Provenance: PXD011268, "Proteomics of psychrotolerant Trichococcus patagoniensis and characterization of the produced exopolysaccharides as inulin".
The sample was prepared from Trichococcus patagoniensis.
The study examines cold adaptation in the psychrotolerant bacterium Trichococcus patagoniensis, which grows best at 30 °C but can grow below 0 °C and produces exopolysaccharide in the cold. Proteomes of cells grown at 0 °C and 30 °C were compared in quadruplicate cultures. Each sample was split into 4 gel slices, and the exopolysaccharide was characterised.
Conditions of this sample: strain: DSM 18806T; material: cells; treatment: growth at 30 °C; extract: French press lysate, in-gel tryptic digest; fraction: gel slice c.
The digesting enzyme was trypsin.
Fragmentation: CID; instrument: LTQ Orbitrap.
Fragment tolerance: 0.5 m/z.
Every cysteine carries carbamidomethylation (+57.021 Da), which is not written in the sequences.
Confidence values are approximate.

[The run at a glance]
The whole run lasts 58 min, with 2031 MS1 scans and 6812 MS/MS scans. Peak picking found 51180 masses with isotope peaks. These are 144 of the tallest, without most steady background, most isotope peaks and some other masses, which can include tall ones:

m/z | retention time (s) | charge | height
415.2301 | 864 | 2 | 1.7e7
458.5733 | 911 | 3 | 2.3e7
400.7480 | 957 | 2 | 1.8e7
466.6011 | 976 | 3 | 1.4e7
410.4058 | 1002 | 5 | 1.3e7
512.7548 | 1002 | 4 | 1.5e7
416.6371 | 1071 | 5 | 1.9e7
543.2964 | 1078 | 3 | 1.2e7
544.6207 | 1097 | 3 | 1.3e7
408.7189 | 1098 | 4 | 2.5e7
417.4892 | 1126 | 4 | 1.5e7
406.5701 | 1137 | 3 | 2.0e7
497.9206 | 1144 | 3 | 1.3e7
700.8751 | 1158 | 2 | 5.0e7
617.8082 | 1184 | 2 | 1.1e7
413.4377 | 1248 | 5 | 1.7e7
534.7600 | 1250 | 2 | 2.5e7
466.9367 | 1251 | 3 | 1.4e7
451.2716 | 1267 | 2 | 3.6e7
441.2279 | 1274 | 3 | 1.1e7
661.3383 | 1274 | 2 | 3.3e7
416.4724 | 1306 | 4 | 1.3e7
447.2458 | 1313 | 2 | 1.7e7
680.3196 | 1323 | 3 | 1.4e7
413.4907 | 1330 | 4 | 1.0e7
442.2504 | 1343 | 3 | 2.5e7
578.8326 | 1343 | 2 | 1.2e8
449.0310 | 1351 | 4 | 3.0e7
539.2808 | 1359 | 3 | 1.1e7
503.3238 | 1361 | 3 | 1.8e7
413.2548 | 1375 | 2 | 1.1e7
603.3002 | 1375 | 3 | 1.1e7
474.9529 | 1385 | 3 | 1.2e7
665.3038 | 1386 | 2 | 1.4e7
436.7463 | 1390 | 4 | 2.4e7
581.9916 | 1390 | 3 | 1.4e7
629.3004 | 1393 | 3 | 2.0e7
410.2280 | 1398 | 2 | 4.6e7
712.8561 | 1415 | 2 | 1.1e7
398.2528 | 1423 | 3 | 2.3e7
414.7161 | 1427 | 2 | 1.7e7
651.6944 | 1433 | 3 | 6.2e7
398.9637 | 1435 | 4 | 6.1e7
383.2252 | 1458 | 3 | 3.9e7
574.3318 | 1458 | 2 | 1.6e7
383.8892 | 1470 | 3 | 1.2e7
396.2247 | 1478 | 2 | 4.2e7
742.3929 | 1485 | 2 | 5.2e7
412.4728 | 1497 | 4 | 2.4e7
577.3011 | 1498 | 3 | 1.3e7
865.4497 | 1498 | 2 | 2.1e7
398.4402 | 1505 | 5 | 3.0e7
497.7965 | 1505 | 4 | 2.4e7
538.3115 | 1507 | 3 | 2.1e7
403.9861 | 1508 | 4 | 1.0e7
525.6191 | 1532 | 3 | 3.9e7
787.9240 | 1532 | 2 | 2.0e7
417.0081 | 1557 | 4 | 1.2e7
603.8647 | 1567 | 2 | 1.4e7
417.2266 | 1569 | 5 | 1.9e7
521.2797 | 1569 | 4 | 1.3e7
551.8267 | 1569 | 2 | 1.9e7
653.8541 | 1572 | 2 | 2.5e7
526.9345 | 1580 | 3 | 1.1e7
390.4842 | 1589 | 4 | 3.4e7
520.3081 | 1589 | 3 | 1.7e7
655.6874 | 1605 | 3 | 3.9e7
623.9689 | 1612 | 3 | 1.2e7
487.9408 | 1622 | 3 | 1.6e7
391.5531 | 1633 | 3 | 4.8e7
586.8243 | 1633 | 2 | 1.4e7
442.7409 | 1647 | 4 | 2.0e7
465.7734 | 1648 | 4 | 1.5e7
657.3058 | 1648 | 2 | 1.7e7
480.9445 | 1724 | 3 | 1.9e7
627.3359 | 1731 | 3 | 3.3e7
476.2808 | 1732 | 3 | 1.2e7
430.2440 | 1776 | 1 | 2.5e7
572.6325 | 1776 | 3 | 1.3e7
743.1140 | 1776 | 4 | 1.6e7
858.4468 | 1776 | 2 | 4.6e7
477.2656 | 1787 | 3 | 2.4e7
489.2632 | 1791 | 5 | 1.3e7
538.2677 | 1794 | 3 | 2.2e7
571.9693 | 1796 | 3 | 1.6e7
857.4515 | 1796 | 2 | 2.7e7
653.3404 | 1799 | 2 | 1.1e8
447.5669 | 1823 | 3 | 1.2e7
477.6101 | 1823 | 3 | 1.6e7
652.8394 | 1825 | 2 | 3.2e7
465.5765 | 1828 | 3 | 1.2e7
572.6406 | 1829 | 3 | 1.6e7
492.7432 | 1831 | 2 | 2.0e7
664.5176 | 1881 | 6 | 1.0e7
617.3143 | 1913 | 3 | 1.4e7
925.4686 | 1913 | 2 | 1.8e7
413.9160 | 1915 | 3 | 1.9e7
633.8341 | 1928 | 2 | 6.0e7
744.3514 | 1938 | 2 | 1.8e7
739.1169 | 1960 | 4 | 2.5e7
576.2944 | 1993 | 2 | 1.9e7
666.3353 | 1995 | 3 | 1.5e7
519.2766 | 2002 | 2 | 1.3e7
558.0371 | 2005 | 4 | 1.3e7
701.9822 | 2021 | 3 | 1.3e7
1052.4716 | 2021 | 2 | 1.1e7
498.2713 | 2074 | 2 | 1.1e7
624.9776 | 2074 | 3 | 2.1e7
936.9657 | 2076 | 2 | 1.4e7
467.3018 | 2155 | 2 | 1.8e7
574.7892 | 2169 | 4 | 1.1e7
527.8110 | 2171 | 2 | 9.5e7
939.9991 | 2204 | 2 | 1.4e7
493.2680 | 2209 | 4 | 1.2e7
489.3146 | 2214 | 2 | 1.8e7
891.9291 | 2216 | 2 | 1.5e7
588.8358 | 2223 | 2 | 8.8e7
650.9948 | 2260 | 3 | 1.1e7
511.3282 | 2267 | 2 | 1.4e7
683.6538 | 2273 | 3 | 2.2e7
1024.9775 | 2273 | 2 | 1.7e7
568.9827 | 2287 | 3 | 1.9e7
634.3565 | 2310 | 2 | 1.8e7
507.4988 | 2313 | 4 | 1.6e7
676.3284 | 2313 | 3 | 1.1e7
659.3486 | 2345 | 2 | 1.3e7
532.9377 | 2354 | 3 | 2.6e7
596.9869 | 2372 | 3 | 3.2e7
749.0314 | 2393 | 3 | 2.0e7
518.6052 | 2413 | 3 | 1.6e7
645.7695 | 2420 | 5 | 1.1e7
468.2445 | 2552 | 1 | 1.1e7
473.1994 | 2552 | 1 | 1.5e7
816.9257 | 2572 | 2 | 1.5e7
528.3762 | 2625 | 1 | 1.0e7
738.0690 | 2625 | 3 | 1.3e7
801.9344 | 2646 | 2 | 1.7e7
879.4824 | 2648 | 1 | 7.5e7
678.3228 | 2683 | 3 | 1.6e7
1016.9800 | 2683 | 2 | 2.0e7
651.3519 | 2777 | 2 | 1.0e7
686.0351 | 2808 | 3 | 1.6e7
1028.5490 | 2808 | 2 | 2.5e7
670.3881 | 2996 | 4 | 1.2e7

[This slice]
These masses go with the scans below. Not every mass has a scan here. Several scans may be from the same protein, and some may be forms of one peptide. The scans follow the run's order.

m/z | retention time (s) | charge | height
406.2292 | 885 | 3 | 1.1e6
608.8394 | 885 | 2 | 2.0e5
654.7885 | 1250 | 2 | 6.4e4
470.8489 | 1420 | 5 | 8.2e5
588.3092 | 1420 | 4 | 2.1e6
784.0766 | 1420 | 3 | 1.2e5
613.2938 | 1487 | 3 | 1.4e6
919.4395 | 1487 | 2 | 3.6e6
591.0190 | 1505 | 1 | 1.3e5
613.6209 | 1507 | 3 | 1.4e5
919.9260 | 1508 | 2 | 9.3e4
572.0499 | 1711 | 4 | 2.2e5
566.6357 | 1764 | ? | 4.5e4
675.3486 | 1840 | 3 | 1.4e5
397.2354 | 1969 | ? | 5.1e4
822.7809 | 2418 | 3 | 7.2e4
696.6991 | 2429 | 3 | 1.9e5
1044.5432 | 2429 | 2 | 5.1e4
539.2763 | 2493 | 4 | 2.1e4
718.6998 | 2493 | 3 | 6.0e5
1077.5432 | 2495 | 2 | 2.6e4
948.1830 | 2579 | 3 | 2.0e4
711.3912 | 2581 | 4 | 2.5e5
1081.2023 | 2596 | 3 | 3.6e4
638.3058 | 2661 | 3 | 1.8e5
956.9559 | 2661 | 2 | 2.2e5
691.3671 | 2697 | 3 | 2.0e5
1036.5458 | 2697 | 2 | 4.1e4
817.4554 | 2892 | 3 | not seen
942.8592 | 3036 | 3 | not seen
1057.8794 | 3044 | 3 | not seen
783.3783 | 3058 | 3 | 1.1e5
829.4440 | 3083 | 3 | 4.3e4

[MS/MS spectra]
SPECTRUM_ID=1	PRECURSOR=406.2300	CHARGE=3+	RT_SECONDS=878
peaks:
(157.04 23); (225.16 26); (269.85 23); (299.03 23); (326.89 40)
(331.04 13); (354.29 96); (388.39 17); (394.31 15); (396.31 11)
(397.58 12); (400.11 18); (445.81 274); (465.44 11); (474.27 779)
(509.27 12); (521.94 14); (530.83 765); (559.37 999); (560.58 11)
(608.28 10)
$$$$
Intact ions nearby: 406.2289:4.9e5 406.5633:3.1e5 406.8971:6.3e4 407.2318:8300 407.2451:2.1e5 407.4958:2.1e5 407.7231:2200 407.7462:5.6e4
Rank 1: VGIGPGKVCTTK
Chance of being right: 99%
Source protein: GMP reductase (guaC, A0A2T5IK28)
Fragment matches: 445.81 (y8++), 474.27 (y9++), 530.83 (y10++), 354.29 (y10+++), 559.37 (y11++), 157.04 (b2), 299.03 (a4)

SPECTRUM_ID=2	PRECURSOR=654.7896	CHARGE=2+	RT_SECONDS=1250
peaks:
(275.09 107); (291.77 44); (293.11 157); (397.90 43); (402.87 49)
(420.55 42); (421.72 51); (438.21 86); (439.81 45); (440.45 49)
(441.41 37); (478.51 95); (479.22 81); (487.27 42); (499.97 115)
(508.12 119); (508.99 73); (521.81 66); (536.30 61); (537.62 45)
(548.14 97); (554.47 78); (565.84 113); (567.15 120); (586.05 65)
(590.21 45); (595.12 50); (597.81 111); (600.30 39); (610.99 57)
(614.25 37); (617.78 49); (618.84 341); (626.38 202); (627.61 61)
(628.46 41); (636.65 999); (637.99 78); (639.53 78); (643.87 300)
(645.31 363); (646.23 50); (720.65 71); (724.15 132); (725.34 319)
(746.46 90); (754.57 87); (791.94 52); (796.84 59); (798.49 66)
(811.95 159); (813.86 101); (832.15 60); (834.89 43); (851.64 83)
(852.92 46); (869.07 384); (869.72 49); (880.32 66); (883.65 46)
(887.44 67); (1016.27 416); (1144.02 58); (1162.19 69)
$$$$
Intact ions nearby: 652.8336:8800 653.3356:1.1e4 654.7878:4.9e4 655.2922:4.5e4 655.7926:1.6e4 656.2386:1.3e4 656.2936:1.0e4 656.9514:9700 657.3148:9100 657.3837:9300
Rank 1: EYFGSASEYQK
Chance of being right: 99%
Source protein: GMP reductase (guaC, A0A2T5IK28)
Fragment matches: 275.09 (y2), 438.21 (y3), 567.15 (y4), 725.34 (y6), 869.07 (y8), 1016.27 (y9), 590.21 (y10++), 293.11 (b2), 479.22 (b4-H2O), 724.15 (b7-H2O), 645.31 (prec-H2O++)

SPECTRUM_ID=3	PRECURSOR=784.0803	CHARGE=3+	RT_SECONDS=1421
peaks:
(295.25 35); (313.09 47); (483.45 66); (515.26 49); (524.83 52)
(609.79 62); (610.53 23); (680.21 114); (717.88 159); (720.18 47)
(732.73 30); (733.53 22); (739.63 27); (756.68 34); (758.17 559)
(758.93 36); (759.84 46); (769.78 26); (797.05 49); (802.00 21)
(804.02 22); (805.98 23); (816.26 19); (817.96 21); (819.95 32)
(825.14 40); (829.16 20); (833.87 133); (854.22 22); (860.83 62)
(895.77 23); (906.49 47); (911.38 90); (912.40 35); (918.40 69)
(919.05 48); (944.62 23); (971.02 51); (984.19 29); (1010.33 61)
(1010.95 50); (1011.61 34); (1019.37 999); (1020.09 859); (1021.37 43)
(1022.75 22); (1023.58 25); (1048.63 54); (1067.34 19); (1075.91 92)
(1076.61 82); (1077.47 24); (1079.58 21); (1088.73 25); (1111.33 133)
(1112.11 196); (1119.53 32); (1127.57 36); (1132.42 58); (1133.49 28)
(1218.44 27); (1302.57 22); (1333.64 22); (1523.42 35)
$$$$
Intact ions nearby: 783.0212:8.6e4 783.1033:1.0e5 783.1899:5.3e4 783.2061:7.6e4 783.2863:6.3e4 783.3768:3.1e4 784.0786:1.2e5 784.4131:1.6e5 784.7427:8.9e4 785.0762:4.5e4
Rank 1: KAIPEYTTIDVAHGHSDQVIR
Chance of being right: 99%
Source protein: GMP reductase (guaC, A0A2T5IK28)
Fragment matches: 515.26 (y4), 911.38 (y8), 1048.63 (y9), 524.83 (y9++), 1119.53 (y10), 1218.44 (y11), 609.79 (y11++), 1333.64 (y12), 825.14 (y15++), 906.49 (y16++), 971.02 (y17++), 1019.37 (y18++), 680.21 (y18+++), 1075.91 (y19++), 717.88 (y19+++), 1111.33 (y20++), 313.09 (b3), 1132.42 (b10), 1302.57 (b12), 860.83 (b16++), 918.40 (b17++), 1088.73 (b20++), 295.25 (b3-H2O), 912.40 (y8 isotope), 1133.49 (b10 isotope)

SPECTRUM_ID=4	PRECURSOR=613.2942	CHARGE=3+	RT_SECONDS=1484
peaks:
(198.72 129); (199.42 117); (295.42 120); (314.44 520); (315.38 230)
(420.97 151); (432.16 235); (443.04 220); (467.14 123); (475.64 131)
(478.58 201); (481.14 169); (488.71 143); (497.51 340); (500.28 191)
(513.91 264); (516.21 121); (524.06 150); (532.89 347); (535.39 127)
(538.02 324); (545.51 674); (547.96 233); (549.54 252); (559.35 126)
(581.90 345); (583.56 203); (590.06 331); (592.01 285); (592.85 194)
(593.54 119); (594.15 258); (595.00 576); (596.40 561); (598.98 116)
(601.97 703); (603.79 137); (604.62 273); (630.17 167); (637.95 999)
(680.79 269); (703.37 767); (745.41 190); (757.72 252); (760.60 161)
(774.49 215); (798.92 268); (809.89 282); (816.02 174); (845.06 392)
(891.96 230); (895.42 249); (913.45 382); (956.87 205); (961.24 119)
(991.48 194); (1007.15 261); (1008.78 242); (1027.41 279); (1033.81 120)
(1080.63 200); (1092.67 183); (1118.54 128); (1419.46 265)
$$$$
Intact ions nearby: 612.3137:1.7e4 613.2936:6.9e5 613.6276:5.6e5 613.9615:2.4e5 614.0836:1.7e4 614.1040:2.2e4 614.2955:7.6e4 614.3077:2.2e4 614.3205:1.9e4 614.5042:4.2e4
Rank 1: NSIYNGDSNQSIIEAGR
Chance of being right: 90%
Source protein: GMP reductase (guaC, A0A2T5IK28)
Fragment matches: 432.16 (y4), 545.51 (y5), 745.41 (y7), 538.02 (y10++), 595.00 (y11++), 680.79 (y13++), 581.90 (b11-H2O++)

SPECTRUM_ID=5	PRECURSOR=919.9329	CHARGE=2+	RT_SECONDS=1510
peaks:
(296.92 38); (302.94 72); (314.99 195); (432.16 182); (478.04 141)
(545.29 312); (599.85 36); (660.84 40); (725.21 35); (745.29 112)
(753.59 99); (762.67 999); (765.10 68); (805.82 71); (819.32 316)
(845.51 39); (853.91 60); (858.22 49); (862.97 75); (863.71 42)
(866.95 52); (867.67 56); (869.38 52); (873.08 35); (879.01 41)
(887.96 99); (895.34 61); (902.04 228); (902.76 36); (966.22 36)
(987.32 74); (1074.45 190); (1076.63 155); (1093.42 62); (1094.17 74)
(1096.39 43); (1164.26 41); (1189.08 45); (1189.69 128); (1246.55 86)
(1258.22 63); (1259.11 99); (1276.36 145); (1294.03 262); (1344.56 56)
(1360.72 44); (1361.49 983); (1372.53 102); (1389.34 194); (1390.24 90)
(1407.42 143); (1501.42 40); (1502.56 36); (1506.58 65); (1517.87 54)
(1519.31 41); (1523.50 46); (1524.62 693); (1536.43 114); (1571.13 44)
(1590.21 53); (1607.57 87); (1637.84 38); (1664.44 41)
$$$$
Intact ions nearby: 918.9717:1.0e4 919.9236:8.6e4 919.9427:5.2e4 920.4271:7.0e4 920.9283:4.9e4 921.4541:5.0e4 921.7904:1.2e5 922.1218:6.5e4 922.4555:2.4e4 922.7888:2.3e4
Compared with scan 4, the neutral mass is about 0.99 Da heavier. The peaks in common include that scan's y4, y5 and y7.
Rank 1: NSIYN[Deamidated]GDSNQSIIEAGR
Chance of being right: 99%
Source protein: GMP reductase (guaC, A0A2T5IK28)
Fragment matches: 302.94 (y3), 432.16 (y4), 545.29 (y5), 745.29 (y7), 987.32 (y9), 1074.45 (y10), 1189.69 (y11), 1246.55 (y12), 1361.49 (y13), 1524.62 (y14), 762.67 (y14++), 1637.84 (y15), 819.32 (y15++), 862.97 (y16++), 314.99 (b3), 478.04 (b4), 765.10 (b7), 966.22 (b9), 1094.17 (b10), 1407.42 (b13), 1536.43 (b14), 1607.57 (b15), 1664.44 (b16), 1344.56 (y13-NH3), 1506.58 (y14-H2O), 296.92 (b3-H2O), 1164.26 (b11-NH3), 1276.36 (b12-H2O), 1389.34 (b13-H2O), 1390.24 (b13-H2O isotope)

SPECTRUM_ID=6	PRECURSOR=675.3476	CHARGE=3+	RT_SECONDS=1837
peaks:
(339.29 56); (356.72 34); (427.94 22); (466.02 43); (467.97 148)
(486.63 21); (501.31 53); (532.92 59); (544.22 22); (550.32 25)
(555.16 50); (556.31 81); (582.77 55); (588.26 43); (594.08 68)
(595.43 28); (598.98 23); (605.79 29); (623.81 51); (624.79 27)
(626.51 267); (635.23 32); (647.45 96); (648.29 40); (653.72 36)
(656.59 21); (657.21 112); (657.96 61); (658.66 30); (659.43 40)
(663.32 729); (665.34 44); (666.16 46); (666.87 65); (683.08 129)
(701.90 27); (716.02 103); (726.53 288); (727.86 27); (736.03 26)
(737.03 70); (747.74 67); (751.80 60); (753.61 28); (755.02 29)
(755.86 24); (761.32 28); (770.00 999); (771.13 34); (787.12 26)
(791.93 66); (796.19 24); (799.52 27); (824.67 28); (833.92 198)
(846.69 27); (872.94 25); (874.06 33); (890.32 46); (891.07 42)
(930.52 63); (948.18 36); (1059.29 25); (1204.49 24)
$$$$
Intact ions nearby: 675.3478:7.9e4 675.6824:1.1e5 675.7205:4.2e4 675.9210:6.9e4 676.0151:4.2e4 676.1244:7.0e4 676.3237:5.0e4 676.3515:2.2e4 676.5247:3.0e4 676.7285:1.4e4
Rank 1: EDLQSSISYAGGKDITAIR
Chance of being right: 99%
Source protein: GMP reductase (guaC, A0A2T5IK28)
Fragment matches: 930.52 (y9), 501.31 (y10++), 626.51 (y12++), 683.08 (y13++), 770.00 (y15++), 948.18 (y18++), 726.53 (b14++ or y14++)

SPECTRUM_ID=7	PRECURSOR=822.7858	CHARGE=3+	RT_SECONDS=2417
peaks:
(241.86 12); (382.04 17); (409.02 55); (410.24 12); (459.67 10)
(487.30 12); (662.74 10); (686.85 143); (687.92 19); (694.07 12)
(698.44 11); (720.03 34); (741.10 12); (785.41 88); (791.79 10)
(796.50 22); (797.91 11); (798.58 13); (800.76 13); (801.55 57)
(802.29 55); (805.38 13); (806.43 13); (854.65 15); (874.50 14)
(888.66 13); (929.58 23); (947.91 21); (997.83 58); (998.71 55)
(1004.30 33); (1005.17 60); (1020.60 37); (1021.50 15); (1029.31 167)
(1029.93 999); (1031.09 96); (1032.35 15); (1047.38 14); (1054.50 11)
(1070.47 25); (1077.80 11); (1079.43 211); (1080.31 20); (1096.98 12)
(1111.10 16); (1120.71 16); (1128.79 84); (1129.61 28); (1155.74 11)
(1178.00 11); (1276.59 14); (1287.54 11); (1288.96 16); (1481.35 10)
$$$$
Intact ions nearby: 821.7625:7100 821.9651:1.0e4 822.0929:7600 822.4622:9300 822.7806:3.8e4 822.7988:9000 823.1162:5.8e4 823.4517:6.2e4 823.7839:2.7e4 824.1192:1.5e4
Rank 1: LPVVPANM[Oxidation]QTILDEELAEKLAR
Chance of being right: 90%
Source protein: GMP reductase (guaC, A0A2T5IK28)
Fragment matches: 929.58 (y8), 1029.93 (y18++), 686.85 (y18+++), 1079.43 (y19++), 720.03 (y19+++), 1128.79 (y20++), 785.41 (y21+++), 1020.60 (y18-H2O++)

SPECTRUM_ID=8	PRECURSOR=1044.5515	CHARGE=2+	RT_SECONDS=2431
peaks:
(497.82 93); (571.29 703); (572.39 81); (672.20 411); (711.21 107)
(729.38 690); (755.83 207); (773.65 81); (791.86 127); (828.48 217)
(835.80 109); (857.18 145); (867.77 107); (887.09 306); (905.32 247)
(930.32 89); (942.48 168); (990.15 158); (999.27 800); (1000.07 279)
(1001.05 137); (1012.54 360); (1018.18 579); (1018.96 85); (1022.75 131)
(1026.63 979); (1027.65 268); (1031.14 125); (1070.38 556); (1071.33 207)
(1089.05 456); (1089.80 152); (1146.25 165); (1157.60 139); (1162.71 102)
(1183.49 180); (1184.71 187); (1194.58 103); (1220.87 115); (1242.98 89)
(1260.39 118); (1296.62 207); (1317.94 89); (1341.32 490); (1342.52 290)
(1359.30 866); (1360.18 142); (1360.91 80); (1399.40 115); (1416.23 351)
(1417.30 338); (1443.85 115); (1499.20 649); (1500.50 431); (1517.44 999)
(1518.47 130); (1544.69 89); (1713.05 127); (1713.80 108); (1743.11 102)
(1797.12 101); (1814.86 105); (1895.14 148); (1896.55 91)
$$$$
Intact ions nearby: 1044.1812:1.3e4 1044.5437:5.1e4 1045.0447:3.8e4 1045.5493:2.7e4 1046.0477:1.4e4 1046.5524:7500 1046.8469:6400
Rank 1: EVM[Oxidation]PATFLIAGNVGTPEAVR
Chance of being right: 99%
Source protein: GMP reductase (guaC, A0A2T5IK28)
Fragment matches: 571.29 (y5), 672.20 (y6), 729.38 (y7), 828.48 (y8), 942.48 (y9), 999.27 (y10), 1070.38 (y11), 1183.49 (y12), 1296.62 (y13), 1443.85 (y14), 1544.69 (y15), 930.32 (y18++), 905.32 (b8), 1018.18 (b9), 1146.25 (b11), 1260.39 (b12), 1359.30 (b13), 1517.44 (b15), 1814.86 (b18), 711.21 (y7-H2O), 1399.40 (b14-NH3), 572.39 (y5 isotope), 1000.07 (y10 isotope), 1360.18 (b13 isotope), 1518.47 (b15 isotope)

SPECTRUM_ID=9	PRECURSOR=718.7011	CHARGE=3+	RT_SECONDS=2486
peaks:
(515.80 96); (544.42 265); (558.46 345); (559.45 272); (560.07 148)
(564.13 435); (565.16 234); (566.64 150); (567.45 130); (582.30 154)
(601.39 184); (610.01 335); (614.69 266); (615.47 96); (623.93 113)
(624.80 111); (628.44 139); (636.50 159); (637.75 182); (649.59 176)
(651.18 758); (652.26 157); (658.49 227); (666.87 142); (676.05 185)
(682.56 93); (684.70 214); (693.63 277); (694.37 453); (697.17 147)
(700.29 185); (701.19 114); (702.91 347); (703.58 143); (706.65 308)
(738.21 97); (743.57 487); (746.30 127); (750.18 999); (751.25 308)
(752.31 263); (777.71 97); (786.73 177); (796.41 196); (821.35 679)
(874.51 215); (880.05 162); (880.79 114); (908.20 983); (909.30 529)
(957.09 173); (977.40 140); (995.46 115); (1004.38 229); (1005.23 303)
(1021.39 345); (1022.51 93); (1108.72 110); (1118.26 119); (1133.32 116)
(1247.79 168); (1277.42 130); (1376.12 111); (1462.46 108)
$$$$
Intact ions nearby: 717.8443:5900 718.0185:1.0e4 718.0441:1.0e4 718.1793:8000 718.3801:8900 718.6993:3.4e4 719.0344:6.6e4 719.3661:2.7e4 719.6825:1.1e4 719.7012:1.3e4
Rank 1: IKTGFGTGGWQLSAVSWCAK
Chance of being right: 99%
Source protein: GMP reductase (guaC, A0A2T5IK28)
Fragment matches: 564.13 (y4), 651.18 (y5), 750.18 (y6), 821.35 (y7), 908.20 (y8), 1021.39 (y9), 697.17 (y12++), 957.09 (y18++), 1005.23 (b10), 1133.32 (b11), 623.93 (b12++), 702.91 (b14++), 558.46 (b11-H2O++), 743.57 (b15-H2O++), 880.05 (b17-H2O++), 995.46 (b19-H2O++), 1004.38 (b19++ or y9-NH3), 652.26 (y5 isotope), 751.25 (y6 isotope), 909.30 (y8 isotope), 1022.51 (y9 isotope)

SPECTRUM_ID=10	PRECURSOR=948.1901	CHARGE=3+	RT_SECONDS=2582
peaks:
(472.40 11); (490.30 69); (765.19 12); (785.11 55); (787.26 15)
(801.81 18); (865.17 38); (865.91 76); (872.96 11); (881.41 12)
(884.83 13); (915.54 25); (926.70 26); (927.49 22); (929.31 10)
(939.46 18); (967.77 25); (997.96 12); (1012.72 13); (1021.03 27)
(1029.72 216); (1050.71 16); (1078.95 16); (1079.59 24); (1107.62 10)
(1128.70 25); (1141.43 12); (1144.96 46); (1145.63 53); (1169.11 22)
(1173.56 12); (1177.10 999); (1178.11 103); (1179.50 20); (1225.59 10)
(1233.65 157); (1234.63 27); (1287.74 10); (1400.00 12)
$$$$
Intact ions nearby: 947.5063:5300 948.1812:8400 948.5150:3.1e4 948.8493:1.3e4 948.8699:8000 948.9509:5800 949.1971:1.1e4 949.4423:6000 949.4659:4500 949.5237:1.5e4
Compared with scan 7, this peptide measures about 376.21 Da heavier. Recurring here: that scan's y18++, y20++ and y21+++.
Rank 1: TFKLPVVPANM[Oxidation]QTILDEELAEKLAR
Chance of being right: 90%
Source protein: GMP reductase (guaC, A0A2T5IK28)
Fragment matches: 1029.72 (y18++), 1128.70 (y20++), 1177.10 (y21++), 785.11 (y21+++), 490.30 (b4), 1233.65 (y22++ or b22-H2O++)

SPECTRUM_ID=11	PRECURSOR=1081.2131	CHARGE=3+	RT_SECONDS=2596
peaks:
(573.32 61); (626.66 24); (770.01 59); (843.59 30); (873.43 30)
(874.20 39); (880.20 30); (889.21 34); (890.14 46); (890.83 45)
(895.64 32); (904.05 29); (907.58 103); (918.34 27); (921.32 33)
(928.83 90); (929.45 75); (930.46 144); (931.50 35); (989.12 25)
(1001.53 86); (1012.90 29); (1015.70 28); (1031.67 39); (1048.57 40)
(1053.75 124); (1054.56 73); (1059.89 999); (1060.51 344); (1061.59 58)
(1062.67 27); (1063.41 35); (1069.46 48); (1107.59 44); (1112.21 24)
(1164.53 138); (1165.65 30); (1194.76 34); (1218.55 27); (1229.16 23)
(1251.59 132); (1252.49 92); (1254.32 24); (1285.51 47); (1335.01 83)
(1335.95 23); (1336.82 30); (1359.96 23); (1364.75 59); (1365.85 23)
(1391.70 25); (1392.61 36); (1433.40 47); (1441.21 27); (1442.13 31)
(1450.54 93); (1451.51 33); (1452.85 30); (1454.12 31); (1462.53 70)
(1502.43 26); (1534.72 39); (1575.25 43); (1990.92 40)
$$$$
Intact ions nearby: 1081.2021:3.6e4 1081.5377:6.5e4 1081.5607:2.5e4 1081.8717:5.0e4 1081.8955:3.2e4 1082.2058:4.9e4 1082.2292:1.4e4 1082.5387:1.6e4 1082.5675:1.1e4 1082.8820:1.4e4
Rank 1: GTIADTLNEM[Oxidation]REDLQSSISYAGGKDITAIR
Chance of being right: 99%
Source protein: GMP reductase (guaC, A0A2T5IK28)
Fragment matches: 573.32 (y5), 873.43 (y8), 930.46 (y9), 1001.53 (y10), 1164.53 (y11), 1251.59 (y12), 1364.75 (y13), 770.01 (y15++), 1285.51 (y23++), 1392.61 (y25++), 928.83 (y25+++), 1450.54 (y26++), 1218.55 (b11), 1462.53 (b13), 1990.92 (b18), 1335.01 (b25++), 1391.70 (b26++), 1442.13 (b27++), 1441.21 (y26-H2O++), 931.50 (y9 isotope), 1165.65 (y11 isotope), 1252.49 (y12 isotope), 1365.85 (y13 isotope)

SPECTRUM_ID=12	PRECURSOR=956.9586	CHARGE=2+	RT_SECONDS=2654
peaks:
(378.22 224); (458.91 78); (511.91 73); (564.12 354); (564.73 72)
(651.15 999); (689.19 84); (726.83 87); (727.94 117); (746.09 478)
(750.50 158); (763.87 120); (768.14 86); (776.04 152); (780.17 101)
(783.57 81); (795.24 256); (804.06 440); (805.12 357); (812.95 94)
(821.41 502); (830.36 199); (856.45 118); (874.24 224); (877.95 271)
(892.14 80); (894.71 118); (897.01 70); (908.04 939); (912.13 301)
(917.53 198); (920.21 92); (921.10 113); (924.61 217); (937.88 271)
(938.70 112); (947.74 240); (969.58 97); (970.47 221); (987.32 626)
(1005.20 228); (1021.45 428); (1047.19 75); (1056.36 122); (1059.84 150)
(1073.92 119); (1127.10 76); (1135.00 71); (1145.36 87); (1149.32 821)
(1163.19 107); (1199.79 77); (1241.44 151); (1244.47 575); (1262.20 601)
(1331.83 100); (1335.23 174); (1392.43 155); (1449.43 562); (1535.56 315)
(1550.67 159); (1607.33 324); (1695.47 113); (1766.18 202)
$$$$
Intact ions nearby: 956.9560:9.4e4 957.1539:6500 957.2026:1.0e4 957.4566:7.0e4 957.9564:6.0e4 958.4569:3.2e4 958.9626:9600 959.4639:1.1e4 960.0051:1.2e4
Relative to scan 9, the neutral mass is about 241.18 Da lighter. Recurring here: scan 9's y4, y5, y7, y8 and y9. Moved by the same mass: scan 9's b11 to 892.14 (b9 here).
Rank 1: TGFGTGGWQLSAVSWCAK
Chance of being right: 99%
Source protein: GMP reductase (guaC, A0A2T5IK28)
Fragment matches: 378.22 (y3), 564.12 (y4), 651.15 (y5), 821.41 (y7), 908.04 (y8), 1021.45 (y9), 1149.32 (y10), 1335.23 (y11), 1392.43 (y12), 1449.43 (y13), 1550.67 (y14), 776.04 (y14++), 1607.33 (y15), 877.95 (y16++), 892.14 (b9), 1005.20 (b10), 1163.19 (b12), 1262.20 (b13), 1535.56 (b15), 1695.47 (b16), 795.24 (y15-H2O++), 746.09 (b8-H2O), 874.24 (b9-H2O), 987.32 (b10-H2O), 1145.36 (b12-H2O), 1244.47 (b13-H2O), 947.74 (prec-H2O++)

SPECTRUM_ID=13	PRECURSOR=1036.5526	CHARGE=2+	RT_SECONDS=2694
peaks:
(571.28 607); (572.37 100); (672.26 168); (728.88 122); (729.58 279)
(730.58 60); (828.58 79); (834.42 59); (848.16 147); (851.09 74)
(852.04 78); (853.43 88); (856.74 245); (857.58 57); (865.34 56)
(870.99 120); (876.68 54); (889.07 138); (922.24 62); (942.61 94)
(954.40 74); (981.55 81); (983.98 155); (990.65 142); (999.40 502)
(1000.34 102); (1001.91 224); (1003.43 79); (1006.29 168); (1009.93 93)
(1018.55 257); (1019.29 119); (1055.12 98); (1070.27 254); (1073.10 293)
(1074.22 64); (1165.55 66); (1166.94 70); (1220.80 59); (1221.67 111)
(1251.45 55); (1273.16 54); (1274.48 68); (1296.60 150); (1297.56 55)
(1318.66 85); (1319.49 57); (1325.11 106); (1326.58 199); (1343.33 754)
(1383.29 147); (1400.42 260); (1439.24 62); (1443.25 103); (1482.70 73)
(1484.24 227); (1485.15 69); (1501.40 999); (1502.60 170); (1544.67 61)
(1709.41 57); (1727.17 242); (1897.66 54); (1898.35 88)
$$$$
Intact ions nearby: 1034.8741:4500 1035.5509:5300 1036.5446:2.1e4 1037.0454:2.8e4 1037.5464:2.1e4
Against scan 8, this peptide measures about 16.00 Da lighter. Shared peaks include that scan's y5, y6, y10, y11, y13 and y15. Shifted by that mass, divided by the ion's charge: that scan's b8 to 889.07, b13 to 1343.33, b15 to 1501.40, y18++ to 922.24.
Rank 1: EVMPATFLIAGNVGTPEAVR
Chance of being right: 99%
Source protein: GMP reductase (guaC, A0A2T5IK28)
Fragment matches: 571.28 (y5), 672.26 (y6), 999.40 (y10), 1070.27 (y11), 1296.60 (y13), 1544.67 (y15), 856.74 (y17++), 922.24 (y18++), 889.07 (b8), 1073.10 (b10), 1343.33 (b13), 1400.42 (b14), 1501.40 (b15), 1897.66 (b19), 1165.55 (y12-H2O), 870.99 (b8-H2O), 1383.29 (b14-NH3), 1709.41 (b17-H2O), 572.37 (y5 isotope), 1000.34 (y10 isotope), 1074.22 (b10 isotope), 1297.56 (y13 isotope), 1502.60 (b15 isotope)

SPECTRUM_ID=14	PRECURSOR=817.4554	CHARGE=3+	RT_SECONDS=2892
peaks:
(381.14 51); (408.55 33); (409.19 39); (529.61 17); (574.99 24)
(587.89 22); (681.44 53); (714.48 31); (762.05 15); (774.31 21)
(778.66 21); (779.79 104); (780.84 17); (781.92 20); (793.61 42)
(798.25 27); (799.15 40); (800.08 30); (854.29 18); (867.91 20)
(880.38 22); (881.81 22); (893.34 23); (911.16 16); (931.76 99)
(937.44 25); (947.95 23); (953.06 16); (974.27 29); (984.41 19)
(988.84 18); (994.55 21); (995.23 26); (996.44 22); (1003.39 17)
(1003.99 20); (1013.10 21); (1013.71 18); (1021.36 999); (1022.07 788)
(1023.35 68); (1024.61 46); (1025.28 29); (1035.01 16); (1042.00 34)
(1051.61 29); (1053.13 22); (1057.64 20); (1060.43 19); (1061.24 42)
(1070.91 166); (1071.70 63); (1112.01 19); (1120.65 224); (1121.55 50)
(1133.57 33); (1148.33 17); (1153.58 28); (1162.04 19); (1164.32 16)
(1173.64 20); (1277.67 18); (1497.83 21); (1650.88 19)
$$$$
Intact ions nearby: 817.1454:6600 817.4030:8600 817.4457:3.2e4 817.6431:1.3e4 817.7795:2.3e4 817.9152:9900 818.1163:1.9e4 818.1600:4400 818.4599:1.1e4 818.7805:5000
Against scan 7, this peptide measures about 15.99 Da lighter. Moved by the same mass, divided by the ion's charge: that scan's y18+++ to 681.44, y19+++ to 714.48, y20++ to 1120.65, y21+++ to 779.79.
Rank 1: LPVVPANMQTILDEELAEKLAR
Chance of being right: 90%
Source protein: GMP reductase (guaC, A0A2T5IK28)
Fragment matches: 1173.64 (y10), 880.38 (y15++), 937.44 (y16++), 1021.36 (y18++), 681.44 (y18+++), 1070.91 (y19++), 714.48 (y19+++), 1120.65 (y20++), 779.79 (y21+++), 409.19 (b4), 1051.61 (b10), 1277.67 (b12)

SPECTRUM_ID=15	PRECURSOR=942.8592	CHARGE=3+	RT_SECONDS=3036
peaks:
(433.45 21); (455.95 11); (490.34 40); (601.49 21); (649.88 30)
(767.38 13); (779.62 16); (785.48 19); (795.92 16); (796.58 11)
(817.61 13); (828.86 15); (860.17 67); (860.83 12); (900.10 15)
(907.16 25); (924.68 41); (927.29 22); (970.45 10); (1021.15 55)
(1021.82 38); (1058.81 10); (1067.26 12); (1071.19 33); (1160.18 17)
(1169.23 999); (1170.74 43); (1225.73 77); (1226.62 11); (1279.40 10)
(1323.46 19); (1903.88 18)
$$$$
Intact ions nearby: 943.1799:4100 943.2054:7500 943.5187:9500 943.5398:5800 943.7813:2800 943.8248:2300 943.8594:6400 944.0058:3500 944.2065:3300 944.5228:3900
Against scan 10, this peptide measures about 15.99 Da lighter. Shared peaks include that scan's b4. Shifted by that mass, divided by the ion's charge: that scan's y18++ to 1021.82, y21++ to 1169.23.
Rank 1: TFKLPVVPANMQTILDEELAEKLAR
Chance of being right: 90%
Source protein: GMP reductase (guaC, A0A2T5IK28)
Fragment matches: 1021.82 (y18++), 1169.23 (y21++), 860.17 (y23+++), 490.34 (b4), 785.48 (b7)

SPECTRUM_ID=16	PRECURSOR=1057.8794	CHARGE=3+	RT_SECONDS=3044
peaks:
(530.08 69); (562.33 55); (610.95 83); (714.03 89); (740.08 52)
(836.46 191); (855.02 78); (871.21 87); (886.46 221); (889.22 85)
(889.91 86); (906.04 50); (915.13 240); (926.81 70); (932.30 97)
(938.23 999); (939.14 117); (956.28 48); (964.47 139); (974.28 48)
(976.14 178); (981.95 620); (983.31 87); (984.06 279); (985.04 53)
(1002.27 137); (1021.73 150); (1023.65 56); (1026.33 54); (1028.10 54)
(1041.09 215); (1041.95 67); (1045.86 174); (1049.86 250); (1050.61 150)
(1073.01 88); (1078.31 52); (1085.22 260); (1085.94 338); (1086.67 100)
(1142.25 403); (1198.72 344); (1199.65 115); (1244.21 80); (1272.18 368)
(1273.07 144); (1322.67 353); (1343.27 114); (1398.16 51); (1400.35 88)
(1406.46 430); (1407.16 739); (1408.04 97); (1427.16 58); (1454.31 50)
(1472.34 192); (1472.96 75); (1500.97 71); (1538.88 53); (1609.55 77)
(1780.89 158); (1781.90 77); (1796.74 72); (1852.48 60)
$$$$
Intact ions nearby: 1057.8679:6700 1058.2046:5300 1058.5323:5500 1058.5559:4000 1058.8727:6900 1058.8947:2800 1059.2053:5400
Rank 1: EVMPATFLIAGNVGTPEAVRELENAGADATK
Chance of being right: 90%
Source protein: GMP reductase (guaC, A0A2T5IK28)
Fragment matches: 562.33 (y6), 886.46 (y17++), 915.13 (y18++), 964.47 (y19++), 1021.73 (y20++), 1049.86 (y21++), 1085.94 (y22++), 1142.25 (y23++), 1198.72 (y24++), 1272.18 (y25++), 1322.67 (y26++), 1407.16 (y28++), 938.23 (y28+++), 1472.34 (y29++), 981.95 (y29+++), 889.22 (b8), 1427.16 (b28++), 1041.09 (y21-H2O++), 1780.89 (b18-H2O)

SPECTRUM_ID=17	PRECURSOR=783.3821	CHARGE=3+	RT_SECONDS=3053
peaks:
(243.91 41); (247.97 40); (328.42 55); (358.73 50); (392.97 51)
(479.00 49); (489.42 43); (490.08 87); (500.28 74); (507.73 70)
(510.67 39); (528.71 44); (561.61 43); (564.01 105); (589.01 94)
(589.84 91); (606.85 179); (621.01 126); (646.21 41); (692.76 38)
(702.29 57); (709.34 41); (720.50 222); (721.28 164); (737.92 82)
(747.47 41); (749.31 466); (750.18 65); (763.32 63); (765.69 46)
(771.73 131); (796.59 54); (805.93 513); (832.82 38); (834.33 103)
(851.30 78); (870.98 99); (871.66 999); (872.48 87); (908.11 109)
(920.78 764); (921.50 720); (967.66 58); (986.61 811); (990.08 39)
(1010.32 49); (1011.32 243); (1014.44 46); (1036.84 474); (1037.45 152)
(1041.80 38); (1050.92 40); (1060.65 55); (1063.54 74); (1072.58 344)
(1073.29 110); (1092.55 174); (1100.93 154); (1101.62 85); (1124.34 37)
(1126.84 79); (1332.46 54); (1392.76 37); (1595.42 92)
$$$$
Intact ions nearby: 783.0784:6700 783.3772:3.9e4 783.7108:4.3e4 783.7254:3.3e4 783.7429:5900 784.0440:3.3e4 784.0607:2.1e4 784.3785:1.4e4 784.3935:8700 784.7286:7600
Rank 1: FGATMVMIGSLLAGHDESPGETK
Chance of being right: 99%
Source protein: GMP reductase (guaC, A0A2T5IK28)
Fragment matches: 747.47 (y7), 528.71 (y10++), 564.01 (y11++), 621.01 (y12++), 749.31 (y15++), 805.93 (y16++), 871.66 (y17++), 920.78 (y18++), 1036.84 (y20++), 1072.58 (y21++), 1100.93 (y22++), 851.30 (b8), 1050.92 (b21++), 1063.54 (y21-H2O++), 490.08 (b5-H2O), 720.50 (b7-H2O or y14++), 986.61 (y19++ or b20++)

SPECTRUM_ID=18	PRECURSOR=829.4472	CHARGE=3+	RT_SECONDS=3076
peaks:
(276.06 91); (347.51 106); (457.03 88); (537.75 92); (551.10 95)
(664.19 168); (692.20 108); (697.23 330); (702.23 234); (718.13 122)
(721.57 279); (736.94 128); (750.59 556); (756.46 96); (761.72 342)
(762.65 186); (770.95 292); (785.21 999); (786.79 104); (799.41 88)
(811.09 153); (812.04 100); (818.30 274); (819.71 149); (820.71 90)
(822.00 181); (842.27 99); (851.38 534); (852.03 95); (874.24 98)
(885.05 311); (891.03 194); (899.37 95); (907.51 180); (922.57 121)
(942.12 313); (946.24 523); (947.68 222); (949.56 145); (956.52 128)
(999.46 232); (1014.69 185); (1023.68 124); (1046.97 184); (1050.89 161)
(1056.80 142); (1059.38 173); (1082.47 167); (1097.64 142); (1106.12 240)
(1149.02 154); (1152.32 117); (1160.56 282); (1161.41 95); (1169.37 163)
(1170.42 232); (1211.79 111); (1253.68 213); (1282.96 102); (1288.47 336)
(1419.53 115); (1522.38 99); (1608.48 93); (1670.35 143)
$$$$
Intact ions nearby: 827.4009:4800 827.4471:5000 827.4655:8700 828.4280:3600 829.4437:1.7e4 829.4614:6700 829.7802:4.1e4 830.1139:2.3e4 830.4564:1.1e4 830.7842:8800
Relative to scan 15, the neutral mass is about 340.24 Da lighter. Shared peaks include scan 15's b7. Moved by the same mass, divided by the ion's charge: that scan's y18++ to 851.38 (y15++ here), y21++ to 999.46 (y18++ here).
Rank 1: TFKLPVVPANMQTILDEELAEK
Chance of being right: 99%
Source protein: GMP reductase (guaC, A0A2T5IK28)
Fragment matches: 276.06 (y2), 718.13 (y6), 946.24 (y8), 1059.38 (y9), 1160.56 (y10), 1288.47 (y11), 1419.53 (y12), 851.38 (y15++), 999.46 (y18++), 785.21 (b7), 664.19 (b12++), 770.95 (b14++), 885.05 (b16++), 949.56 (b17++), 1106.12 (b20++), 1170.42 (b21++), 842.27 (y15-H2O++), 761.72 (b14-H2O++), 818.30 (b15-H2O++), 1161.41 (y10 isotope)

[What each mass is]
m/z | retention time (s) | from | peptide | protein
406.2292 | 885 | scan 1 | VGIGPGKVCTTK | guaC
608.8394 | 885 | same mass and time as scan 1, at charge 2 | VGIGPGKVCTTK | guaC
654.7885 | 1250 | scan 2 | EYFGSASEYQK | guaC
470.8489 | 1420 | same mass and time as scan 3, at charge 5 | KAIPEYTTIDVAHGHSDQVIR | guaC
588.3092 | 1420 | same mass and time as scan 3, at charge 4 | KAIPEYTTIDVAHGHSDQVIR | guaC
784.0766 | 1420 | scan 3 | KAIPEYTTIDVAHGHSDQVIR | guaC
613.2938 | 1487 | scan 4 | NSIYNGDSNQSIIEAGR | guaC
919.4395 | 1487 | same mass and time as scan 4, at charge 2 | NSIYNGDSNQSIIEAGR | guaC
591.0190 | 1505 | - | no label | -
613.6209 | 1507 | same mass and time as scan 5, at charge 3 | NSIYN[Deamidated]GDSNQSIIEAGR | guaC
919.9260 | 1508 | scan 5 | NSIYN[Deamidated]GDSNQSIIEAGR | guaC
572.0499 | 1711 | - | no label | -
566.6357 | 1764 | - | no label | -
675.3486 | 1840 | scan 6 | EDLQSSISYAGGKDITAIR | guaC
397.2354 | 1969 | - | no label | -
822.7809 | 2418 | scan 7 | LPVVPANM[Oxidation]QTILDEELAEKLAR | guaC
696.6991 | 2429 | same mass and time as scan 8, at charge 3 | EVM[Oxidation]PATFLIAGNVGTPEAVR | guaC
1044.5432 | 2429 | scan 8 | EVM[Oxidation]PATFLIAGNVGTPEAVR | guaC
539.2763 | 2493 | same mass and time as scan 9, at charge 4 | IKTGFGTGGWQLSAVSWCAK | guaC
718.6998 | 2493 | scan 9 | IKTGFGTGGWQLSAVSWCAK | guaC
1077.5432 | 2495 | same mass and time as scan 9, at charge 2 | IKTGFGTGGWQLSAVSWCAK | guaC
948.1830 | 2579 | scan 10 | TFKLPVVPANM[Oxidation]QTILDEELAEKLAR | guaC
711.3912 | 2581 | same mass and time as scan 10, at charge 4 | TFKLPVVPANM[Oxidation]QTILDEELAEKLAR | guaC
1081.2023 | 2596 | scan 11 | GTIADTLNEM[Oxidation]REDLQSSISYAGGKDITAIR | guaC
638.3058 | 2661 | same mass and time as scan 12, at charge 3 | TGFGTGGWQLSAVSWCAK | guaC
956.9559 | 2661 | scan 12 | TGFGTGGWQLSAVSWCAK | guaC
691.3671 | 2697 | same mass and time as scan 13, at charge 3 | EVMPATFLIAGNVGTPEAVR | guaC
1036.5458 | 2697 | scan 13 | EVMPATFLIAGNVGTPEAVR | guaC
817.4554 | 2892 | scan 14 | LPVVPANMQTILDEELAEKLAR | guaC
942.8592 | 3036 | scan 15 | TFKLPVVPANMQTILDEELAEKLAR | guaC
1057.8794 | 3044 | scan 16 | EVMPATFLIAGNVGTPEAVRELENAGADATK | guaC
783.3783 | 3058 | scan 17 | FGATMVMIGSLLAGHDESPGETK | guaC
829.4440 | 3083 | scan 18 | TFKLPVVPANMQTILDEELAEK | guaC

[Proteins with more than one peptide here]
- Scans 1, 2, 3, 4, 5, 6, 7, 8, 9, 10, 11, 12, 13, 14, 15, 16, 17 and 18: 14 peptides of GMP reductase (guaC, A0A2T5IK28). These scans cover residues 34-58, 108-128, 135-197, 221-243, 252-262, 279-308 and 317-333 of its 343 residues.